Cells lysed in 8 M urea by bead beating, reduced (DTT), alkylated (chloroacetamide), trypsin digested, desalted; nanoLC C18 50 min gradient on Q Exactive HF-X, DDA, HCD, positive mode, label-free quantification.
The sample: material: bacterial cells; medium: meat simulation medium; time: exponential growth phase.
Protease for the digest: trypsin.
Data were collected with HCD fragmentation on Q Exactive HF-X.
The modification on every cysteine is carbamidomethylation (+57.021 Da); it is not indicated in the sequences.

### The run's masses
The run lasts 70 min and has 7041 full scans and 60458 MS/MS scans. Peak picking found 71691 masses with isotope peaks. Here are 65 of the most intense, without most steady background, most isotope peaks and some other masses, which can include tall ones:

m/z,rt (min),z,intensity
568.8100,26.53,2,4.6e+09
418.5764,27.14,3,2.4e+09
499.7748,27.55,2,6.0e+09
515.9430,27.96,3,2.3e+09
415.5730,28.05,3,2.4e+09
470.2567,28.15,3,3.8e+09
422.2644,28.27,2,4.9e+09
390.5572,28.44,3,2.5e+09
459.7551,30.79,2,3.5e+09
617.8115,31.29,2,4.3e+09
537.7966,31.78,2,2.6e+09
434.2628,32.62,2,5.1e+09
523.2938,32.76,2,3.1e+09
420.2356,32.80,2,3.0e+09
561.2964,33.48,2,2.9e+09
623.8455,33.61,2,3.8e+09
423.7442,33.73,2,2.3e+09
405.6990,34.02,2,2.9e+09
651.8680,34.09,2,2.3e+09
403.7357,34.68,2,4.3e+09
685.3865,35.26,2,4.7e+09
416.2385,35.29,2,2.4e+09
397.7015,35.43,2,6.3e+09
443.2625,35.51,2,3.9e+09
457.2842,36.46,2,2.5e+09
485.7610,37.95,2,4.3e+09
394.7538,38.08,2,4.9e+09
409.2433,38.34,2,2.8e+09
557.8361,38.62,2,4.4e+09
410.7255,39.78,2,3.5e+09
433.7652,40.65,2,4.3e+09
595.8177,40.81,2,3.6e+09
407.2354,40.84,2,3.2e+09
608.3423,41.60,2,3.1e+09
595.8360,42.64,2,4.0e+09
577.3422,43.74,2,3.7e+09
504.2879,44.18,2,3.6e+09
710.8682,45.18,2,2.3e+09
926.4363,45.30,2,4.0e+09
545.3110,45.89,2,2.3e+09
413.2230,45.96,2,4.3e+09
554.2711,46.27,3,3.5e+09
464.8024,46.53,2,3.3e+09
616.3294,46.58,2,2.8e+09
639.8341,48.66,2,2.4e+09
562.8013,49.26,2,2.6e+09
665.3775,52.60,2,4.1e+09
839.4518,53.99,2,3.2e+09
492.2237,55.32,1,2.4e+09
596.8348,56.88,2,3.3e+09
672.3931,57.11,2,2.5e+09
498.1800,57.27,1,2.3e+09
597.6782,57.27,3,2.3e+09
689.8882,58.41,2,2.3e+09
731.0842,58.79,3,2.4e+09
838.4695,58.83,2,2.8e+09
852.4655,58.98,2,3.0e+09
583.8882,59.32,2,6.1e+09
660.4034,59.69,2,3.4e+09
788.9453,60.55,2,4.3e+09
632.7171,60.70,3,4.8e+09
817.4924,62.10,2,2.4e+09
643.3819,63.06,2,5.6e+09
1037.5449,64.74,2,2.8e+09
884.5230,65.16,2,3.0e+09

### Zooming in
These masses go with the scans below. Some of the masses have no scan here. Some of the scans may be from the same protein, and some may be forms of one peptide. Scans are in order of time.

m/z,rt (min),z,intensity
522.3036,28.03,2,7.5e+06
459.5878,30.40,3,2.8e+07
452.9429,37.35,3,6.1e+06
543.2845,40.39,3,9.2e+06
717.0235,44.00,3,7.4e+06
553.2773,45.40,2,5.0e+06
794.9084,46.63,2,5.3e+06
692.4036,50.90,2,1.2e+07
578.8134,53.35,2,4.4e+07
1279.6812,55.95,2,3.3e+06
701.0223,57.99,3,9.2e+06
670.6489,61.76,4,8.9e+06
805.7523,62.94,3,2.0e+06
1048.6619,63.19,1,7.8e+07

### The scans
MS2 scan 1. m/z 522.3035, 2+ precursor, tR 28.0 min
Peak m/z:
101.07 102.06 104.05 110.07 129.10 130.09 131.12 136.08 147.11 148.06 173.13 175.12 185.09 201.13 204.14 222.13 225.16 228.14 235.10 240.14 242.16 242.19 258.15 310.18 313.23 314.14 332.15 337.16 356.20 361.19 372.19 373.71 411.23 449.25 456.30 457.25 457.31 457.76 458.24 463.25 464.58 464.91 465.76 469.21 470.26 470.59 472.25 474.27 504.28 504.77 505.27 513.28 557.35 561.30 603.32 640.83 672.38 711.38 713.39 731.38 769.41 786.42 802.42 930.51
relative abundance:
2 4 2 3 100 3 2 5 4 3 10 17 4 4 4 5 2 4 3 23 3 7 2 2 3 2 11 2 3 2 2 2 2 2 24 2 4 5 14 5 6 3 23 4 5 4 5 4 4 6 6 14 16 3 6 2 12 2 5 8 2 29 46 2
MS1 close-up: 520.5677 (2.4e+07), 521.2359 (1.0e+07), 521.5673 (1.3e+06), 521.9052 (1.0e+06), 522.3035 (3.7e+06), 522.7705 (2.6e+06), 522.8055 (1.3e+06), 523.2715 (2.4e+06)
Peak labels: y1 +R (175.12) | y3 +AD (361.19) | y4 +L (474.27) | y5 +E (603.32) | y6 +Q (731.38) | y7 +A (802.42) | y8 +K (930.51) | y8++ (465.76) | b2 +IK (242.19) | b3 +A (313.23) | y4-NH3 (457.25) | b2-NH3 (225.16) | imm Q (101.07) | imm E (102.06)
Best hit: IKAQELADR
Est. probability: 99%

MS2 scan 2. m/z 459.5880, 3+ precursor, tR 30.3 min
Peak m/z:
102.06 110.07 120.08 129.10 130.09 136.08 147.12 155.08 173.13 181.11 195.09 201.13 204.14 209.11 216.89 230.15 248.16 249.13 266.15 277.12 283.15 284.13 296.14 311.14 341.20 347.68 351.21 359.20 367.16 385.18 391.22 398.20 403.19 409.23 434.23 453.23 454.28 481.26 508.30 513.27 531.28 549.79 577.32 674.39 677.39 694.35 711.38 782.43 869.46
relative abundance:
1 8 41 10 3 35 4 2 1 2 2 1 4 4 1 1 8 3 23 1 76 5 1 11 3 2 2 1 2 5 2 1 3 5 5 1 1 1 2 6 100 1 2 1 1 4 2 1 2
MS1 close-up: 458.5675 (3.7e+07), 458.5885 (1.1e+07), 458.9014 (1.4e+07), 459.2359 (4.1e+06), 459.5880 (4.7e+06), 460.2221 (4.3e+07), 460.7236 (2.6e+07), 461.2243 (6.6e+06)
Peak labels: y1 +K (147.12) | y2 +G (204.14) | y3 +H (341.20) | y4 +L (454.28) | y6 +EQ (711.38) | y7 +A (782.43) | y8 +S (869.46) | b2 +HA (209.11) | b3 +S (296.14) | b4 +L (409.23) | b5 +V (508.30) | y1-H2O (129.10) | y1-NH3 (130.09) | b4-H2O (391.22) | b6-H2O (577.32) | b9-H2O++ (453.23) | a2 (181.11) | imm E (102.06) | imm H (110.07)
Best hit: HASLVSAEQLHGK
Est. probability: 90%

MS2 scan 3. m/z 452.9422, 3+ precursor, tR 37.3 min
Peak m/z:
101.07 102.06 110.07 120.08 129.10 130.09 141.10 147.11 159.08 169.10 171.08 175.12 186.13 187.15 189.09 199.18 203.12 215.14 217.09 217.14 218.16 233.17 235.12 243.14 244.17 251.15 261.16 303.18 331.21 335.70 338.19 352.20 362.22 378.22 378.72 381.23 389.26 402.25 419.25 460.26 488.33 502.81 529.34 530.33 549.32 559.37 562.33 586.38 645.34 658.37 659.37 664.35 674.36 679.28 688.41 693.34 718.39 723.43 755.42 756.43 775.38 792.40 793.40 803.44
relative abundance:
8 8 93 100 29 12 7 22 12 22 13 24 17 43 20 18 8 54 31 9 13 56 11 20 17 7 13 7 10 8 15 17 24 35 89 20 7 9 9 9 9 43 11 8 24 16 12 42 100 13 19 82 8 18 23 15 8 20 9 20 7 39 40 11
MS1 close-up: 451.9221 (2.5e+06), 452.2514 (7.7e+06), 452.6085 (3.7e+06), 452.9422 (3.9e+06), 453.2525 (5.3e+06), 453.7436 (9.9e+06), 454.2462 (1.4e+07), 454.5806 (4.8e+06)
Peak labels: y1 +R (175.12) | y6 (586.38) | y7 +H (723.43) | y7++ (362.22) | y10++ +PAI (502.81) | y11+++ +H (381.23) | b2 +TL (215.14) | b3 +H (352.20) | a2 (187.15) | internal LHPA (419.25) | imm H (110.07)
Best hit: TLHPAIHGGLLAR selected as M+1
Est. probability: 99%

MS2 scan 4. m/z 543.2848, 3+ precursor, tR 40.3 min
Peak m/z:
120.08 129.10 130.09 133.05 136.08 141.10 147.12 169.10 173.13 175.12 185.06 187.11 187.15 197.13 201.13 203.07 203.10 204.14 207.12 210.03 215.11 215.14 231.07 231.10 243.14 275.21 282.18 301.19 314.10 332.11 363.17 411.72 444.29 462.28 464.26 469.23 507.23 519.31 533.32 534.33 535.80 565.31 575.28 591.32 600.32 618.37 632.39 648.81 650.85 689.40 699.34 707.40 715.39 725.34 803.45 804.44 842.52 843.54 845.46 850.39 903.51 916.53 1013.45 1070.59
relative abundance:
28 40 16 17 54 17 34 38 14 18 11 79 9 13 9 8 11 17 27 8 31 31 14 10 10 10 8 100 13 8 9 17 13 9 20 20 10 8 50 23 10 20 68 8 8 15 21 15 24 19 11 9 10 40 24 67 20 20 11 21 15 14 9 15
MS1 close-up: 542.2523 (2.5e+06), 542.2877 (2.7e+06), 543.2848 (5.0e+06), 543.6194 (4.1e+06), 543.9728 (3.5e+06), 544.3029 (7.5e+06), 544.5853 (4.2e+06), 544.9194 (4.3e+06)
Peak labels: y1 +K (147.12) | y2 +G (204.14) | y3 +P (301.19) | y4 +Y (464.26) | y5 +T (565.31) | y6 +C (725.34) | y6++ (363.17) | b4 (462.28) | b5 +A (533.32) | b6 +V (632.39) | b7 +G (689.40) | b8 +D (804.44) | b9 +V (903.51) | y1-H2O (129.10) | y1-NH3 (130.09) | y2-NH3 (187.11) | y11-NH3++ (575.28) | b2-NH3 (169.10) | b3-NH3 (282.18) | b3-H2O++ (141.10) | internal DV (215.11) | imm C(cam) (133.05) | imm Y (136.08)
Best hit: KGIYAVGDVCTYPGK
Est. probability: 99%

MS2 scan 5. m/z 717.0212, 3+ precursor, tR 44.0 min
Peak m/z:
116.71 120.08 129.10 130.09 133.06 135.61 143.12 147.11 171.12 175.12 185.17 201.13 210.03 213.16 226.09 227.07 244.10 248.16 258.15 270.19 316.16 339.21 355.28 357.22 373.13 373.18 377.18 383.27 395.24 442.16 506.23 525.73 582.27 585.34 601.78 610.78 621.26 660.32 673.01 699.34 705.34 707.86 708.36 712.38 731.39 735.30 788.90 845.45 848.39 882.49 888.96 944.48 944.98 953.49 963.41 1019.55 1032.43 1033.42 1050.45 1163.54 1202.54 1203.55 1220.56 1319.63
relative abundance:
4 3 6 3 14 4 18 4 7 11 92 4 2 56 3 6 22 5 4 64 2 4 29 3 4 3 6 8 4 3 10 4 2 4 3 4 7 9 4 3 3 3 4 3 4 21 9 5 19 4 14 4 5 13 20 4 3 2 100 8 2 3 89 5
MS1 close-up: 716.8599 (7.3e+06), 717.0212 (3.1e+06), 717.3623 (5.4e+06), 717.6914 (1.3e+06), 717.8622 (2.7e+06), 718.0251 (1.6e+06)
Peak labels: y1 +K (147.11) | y2 +T (248.16) | y3 +F (395.24) | y6 +SMV (712.38) | y8 +GI (882.49) | y9 +H (1019.55) | y13++ (731.39) | y14++ +D (788.90) | y15++ +I (845.45) | y16++ +S (888.96) | y17++ +E (953.49) | b2 +DQ (244.10) | y1-H2O (129.10) | y1-NH3 (130.09) | y17-H2O++ (944.48) | y17-NH3++ (944.98) | b2-H2O (226.09) | b2-NH3 (227.07) | b4-H2O (442.16) | imm F (120.08)
Best hit: DQESIDEANKHGISMVFTK
Est. probability: 90%

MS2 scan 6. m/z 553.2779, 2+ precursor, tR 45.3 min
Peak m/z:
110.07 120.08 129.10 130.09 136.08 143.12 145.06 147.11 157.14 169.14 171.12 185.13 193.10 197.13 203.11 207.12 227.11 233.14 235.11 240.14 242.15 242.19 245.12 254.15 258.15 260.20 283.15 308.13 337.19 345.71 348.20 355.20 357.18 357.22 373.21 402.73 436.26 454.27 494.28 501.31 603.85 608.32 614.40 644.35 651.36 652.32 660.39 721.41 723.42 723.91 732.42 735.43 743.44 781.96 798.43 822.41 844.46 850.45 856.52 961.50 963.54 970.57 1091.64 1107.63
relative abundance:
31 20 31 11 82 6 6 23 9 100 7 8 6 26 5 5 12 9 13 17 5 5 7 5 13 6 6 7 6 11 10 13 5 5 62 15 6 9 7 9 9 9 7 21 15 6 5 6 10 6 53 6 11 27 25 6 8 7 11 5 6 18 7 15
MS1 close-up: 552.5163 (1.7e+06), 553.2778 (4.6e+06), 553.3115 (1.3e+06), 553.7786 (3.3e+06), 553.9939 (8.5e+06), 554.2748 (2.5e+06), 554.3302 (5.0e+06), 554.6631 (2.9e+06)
Peak labels: y1 +K (147.11) | y2 +L (260.20) | y5 +NNY (651.36) | y6 +F (798.43) | y7 +Y (961.50) | b2 +SG (145.06) | b3 +Y (308.13) | y1-H2O (129.10) | y1-NH3 (130.09) | y2-H2O (242.19) | imm F (120.08) | imm Y (136.08)
Best hit: SGYFNNYLK
Est. probability: 99%

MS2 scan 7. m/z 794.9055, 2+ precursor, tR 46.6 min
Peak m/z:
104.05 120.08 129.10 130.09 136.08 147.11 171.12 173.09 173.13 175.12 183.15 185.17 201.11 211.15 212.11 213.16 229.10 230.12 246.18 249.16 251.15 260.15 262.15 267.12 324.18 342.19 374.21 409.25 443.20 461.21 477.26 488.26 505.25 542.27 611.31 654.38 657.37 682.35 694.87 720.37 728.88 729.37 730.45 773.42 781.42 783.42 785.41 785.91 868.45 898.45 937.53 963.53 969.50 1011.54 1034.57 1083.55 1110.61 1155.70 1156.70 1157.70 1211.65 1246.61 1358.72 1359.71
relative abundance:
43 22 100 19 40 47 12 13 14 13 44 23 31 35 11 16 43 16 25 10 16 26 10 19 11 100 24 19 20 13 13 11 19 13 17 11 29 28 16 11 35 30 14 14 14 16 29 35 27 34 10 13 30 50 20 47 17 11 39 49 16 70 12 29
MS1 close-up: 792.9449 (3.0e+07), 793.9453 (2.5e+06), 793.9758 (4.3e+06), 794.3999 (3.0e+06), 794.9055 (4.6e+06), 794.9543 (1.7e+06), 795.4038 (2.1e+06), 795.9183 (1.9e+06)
Peak labels: y1 +K (147.11) | y2 +V (246.18) | y3 +Y (409.25) | y5 +SD (611.31) | y6 +A (682.35) | y7 +V (781.42) | y8 +S (868.45) | y9 +T (969.50) | y10 +N (1083.55) | y11 +Y (1246.61) | y12 +I (1359.71) | y13++ +P (728.88) | b2 +MP (229.10) | b3 +I (342.19) | b4 +Y (505.25) | y1-H2O (129.10) | y1-NH3 (130.09) | y13-NH3++ (720.37) | b3-H2O (324.18) | a2 (201.11) | a4 (477.26) | internal VA (171.12) | internal PI-CO (183.15) | internal PI (211.15) | internal PIY (374.21) | internal PIYN (488.26) | imm M (104.05) | imm Y (136.08)
Best hit: MPIYNTSVASDYVK selected as M+1
Est. probability: 65%
Close rivals: MPIYNTSVASN(deam)YVK selected as M+1 (25%)

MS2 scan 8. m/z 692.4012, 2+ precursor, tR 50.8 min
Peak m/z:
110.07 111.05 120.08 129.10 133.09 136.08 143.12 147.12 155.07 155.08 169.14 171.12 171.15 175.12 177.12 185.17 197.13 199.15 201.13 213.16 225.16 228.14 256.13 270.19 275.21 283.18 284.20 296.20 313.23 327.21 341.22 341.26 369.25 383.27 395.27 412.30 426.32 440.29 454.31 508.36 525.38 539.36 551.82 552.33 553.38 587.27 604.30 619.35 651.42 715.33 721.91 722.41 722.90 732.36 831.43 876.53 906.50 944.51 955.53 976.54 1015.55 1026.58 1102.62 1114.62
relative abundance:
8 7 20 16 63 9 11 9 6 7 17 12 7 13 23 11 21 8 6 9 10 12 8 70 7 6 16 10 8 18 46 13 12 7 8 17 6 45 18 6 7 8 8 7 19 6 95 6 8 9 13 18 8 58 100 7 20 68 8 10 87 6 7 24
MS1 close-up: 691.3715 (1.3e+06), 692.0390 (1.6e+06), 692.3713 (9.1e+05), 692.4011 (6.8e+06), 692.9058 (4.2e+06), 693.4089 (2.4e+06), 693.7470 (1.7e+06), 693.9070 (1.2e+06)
Peak labels: y1 +R (175.12) | y6 (604.30) | y7 +Q (732.36) | y8 +V (831.43) | y9 +I (944.51) | y10 +A (1015.55) | y11 +V (1114.62) | b3 +VGI (270.19) | b4 +V (369.25) | b5 +A (440.29) | b6 +I (553.38) | y6-NH3 (587.27) | y7-NH3 (715.33) | a2 (129.10) | a4 (341.26) | a5 (412.30) | a6 (525.38) | internal GI-CO (143.12) | internal PG (155.08) | internal GI (171.12) | internal IV-CO (185.17) | internal IV (213.16) | internal VQ (228.14) | internal IVA (284.20) | internal IVQ (341.22) | internal VAIV (383.27)
Best hit: VGIVAIVQPGGSMR
Est. probability: 99%

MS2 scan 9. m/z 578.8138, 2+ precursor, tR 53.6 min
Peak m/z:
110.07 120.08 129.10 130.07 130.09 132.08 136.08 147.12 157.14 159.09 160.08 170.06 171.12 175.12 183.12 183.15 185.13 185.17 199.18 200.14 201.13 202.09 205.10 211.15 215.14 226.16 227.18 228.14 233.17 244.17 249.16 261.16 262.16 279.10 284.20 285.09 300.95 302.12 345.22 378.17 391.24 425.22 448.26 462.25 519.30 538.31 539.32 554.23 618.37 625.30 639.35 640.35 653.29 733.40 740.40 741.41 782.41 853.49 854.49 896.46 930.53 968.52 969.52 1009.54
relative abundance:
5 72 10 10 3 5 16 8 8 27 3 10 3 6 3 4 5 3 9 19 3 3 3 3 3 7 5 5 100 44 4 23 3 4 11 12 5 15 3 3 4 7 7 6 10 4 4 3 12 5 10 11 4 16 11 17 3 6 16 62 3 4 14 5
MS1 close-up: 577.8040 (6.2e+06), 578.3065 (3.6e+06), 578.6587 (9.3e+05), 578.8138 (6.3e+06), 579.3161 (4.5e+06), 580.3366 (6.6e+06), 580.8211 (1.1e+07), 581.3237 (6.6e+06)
Peak labels: y1 +K (147.12) | y2 +P (244.17) | y3 +F (391.24) | y4 +G (448.26) | y5 +A (519.30) | y6 +V (618.37) | y7 +D (733.40) | y8 +Y (896.46) | y9 +I (1009.54) | b2 +FI (261.16) | y1-H2O (129.10) | y1-NH3 (130.09) | y2-H2O (226.16) | a2 (233.17) | internal VA (171.12) | internal VAG (228.14) | internal YD (279.10) | internal YDV (378.17) | imm F (120.08) | imm Y (136.08)
Best hit: FIYDVAGFPK
Est. probability: 99%
Likely also present: WDLTTIYSR [z=2] - y1 (175.12) | b2 (302.12) | y3 (425.22) | y4 (538.31) | y5 (639.35) | y6 (740.40) | y7 (853.49) | y8 (968.52)

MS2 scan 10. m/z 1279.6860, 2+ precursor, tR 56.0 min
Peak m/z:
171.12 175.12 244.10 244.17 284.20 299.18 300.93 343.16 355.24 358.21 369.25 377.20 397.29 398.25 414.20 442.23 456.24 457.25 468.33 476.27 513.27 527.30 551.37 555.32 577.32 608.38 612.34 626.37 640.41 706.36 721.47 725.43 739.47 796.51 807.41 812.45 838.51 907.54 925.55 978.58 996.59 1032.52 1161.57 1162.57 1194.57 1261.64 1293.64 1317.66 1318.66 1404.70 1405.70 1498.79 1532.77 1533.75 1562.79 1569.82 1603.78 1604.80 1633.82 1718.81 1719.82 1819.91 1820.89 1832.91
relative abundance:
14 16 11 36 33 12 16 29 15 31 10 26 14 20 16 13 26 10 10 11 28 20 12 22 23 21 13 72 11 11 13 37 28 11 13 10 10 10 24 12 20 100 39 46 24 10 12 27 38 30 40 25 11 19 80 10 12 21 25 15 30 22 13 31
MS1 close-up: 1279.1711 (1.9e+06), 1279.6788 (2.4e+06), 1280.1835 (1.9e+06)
Peak labels: y2 +PK (244.17) | y3 +N (358.21) | y10 (1194.57) | y11 +V (1293.64) | y14 +PTA (1562.79) | y15 +A (1633.82) | y17 +GE (1819.91) | b2 +VA (171.12) | b3 +L (284.20) | b4 +I (397.29) | b5 +A (468.33) | b8 +TGL (739.47) | b9 +G (796.51) | b10 +E (925.55) | b11 +A (996.59) | y14-CH4SO (1498.79) | y15-CH4SO (1569.82) | b6-H2O (551.37) | b7-H2O (608.38) | b8-H2O (721.47) | b10-H2O (907.54) | b11-H2O (978.58)
Best hit: VALIATGLGEAPTAVNNAM(ox)NYINPK
Est. probability: 99%

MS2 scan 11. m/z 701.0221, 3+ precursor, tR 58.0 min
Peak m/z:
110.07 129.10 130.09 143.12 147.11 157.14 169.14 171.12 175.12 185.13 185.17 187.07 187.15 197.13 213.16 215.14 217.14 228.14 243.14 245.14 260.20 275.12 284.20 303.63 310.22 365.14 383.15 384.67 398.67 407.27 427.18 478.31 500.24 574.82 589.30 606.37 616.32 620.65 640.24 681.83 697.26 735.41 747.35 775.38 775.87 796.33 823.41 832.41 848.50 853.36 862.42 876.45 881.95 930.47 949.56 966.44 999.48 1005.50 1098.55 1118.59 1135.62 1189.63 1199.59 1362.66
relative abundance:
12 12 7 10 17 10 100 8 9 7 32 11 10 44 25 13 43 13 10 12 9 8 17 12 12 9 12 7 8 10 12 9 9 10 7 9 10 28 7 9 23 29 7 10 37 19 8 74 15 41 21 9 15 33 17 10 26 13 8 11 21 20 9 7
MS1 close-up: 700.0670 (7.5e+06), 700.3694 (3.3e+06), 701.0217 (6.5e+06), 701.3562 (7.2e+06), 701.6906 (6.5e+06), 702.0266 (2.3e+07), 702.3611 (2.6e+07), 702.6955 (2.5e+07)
Peak labels: y1 +K (147.11) | y2 +L (260.20) | y3 +F (407.27) | y4 +A (478.31) | y5 +Q (606.37) | y6 +E (735.41) | y7 +I (848.50) | y8 +T (949.56) | y10 +GE (1135.62) | b3 +HMN (383.15) | b5 +PC (640.24) | b6 +G (697.26) | b7 +V (796.33) | b7++ (398.67) | b8 +G (853.36) | b8++ (427.18) | b9 +L (966.44) | y1-H2O (129.10) | y1-NH3 (130.09) | y10-NH3 (1118.59) | b3-H2O (365.14) | internal GLG (228.14) | imm H (110.07)
Best hit: HMNPCGVGLGETIEQAFLK
Est. probability: 99%

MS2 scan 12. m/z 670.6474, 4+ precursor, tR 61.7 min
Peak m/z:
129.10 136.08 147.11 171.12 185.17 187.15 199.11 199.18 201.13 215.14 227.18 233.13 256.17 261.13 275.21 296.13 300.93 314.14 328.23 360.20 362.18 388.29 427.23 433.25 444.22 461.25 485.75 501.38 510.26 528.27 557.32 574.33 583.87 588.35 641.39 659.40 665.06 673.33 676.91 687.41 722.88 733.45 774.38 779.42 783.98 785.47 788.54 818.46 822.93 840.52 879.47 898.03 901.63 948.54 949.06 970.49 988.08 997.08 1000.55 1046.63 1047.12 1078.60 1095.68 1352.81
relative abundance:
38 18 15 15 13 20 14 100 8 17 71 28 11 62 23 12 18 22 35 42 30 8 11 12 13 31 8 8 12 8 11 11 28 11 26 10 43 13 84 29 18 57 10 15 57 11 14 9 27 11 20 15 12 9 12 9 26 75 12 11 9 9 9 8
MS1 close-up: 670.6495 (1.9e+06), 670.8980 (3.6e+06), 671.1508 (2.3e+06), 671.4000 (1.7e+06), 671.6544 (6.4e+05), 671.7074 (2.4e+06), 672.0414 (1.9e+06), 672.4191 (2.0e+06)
Peak labels: y1 +K (147.11) | y2 +K (275.21) | y3 +L (388.29) | y4 +L (501.38) | y7 +TSV (788.54) | y11++ (583.87) | y12++ +D (641.39) | y13 +A (1352.81) | y13++ (676.91) | y14++ +I (733.45) | y15++ +T (783.98) | y16++ +L (840.52) | y17++ +D (898.03) | y19++ +PT (997.08) | y19+++ (665.06) | b2 +LI (227.18) | b3 +T (328.23) | b6 +PYV (687.41) | b9 +PTD (1000.55) | y1-H2O (129.10) | y19-H2O++ (988.08) | a2 (199.18) | internal TP-CO (171.12) | internal IT-CO (187.15) | internal TP (199.11) | internal IT (215.14) | internal PY-CO (233.13) | internal PY (261.13) | internal PTD-H2O (296.13) | internal PTD (314.14) | internal PYV (360.20) | internal TPY (362.18) | internal PTDL (427.23) | internal TPYV (461.25) | internal PTDLT (528.27) | internal PYVPTD (673.33) | imm Y (136.08)
Best hit: LITPYVPTDLTIADAGHLTSVLLKK
Est. probability: 99%

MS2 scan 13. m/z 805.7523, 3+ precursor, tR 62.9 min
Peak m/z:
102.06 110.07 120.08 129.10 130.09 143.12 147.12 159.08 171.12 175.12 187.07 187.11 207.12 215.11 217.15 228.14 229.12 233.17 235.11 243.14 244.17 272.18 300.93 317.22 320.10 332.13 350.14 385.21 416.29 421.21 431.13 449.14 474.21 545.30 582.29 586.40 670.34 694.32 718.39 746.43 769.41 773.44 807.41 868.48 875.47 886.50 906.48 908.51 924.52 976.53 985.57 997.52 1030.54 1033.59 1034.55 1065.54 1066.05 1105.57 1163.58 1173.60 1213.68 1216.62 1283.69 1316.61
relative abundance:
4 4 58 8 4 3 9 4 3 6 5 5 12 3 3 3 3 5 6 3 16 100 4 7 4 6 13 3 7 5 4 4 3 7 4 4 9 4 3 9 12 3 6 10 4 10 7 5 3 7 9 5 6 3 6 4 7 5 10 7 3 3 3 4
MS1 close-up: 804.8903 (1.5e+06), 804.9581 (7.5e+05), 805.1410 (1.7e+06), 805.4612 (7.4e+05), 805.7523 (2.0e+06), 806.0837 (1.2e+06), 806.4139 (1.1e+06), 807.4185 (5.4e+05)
Peak labels: y1 +K (147.12) | y3 +AV (317.22) | y4 +V (416.29) | y6 +AV (586.40) | y7 +C (746.43) | y8 +E (875.47) | y9 +T (976.53) | y10 +E (1105.57) | b2 +DA (187.07) | b7 (694.32) | b8 +I (807.41) | b9 +V (906.48) | b11 +QE (1163.58) | b11++ (582.29) | y1-H2O (129.10) | y1-NH3 (130.09) | a2 (159.08) | imm E (102.06) | imm H (110.07) | imm F (120.08)
Best hit: DADAALHIVQEFETECAVVAVK
Est. probability: 90%
Likely also present: HTVFGQVVEGM(ox)DLVDLISDVPK [z=3] - y2 (244.17) | y5 (545.30) | b6 (670.34) | b7 (769.41) | b8 (868.48) | y8 (886.50) | y9 (985.57) | b9 (997.52) | y11 (1213.68) | b12 (1316.61)

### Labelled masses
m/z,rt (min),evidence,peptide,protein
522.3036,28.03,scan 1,IKAQELADR,Ferredoxin--NADP reductase (A0A1D2KG41)
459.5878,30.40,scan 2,HASLVSAEQLHGK,purH
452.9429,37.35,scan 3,TLHPAIHGGLLAR selected as M+1,purH
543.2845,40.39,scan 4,KGIYAVGDVCTYPGK,Ferredoxin--NADP reductase (A0A1D2KG41)
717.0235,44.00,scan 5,DQESIDEANKHGISMVFTK,purH
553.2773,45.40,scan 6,SGYFNNYLK,menH
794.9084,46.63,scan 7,MPIYNTSVASDYVK selected as M+1 (uncertain),-
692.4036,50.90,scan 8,VGIVAIVQPGGSMR,purH
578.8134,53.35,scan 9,FIYDVAGFPK,Ferredoxin--NADP reductase (A0A1D2KG41)
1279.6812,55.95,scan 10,VALIATGLGEAPTAVNNAM(ox)NYINPK,Ferredoxin--NADP reductase (A0A1D2KG41)
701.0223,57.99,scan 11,HMNPCGVGLGETIEQAFLK,purH
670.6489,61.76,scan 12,LITPYVPTDLTIADAGHLTSVLLKK,Ferredoxin--NADP reductase (A0A1D2KG41)
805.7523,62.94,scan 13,DADAALHIVQEFETECAVVAVK,purH
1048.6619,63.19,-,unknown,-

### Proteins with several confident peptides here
- Scans 1, 4, 9, 10 and 12: 5 peptides of Ferredoxin--NADP reductase (CNY62_07460, A0A1D2KG41). These scans cover residues 60-78, 212-236 and 286-325 of its 339 residues.
- Scans 2, 3, 5, 8, 11 and 13: 6 peptides of Bifunctional purine biosynthesis protein PurH (purH, A0A2X0QCJ1). These scans cover residues 64-76, 231-243, 252-292 and 474-506 of its 512 residues.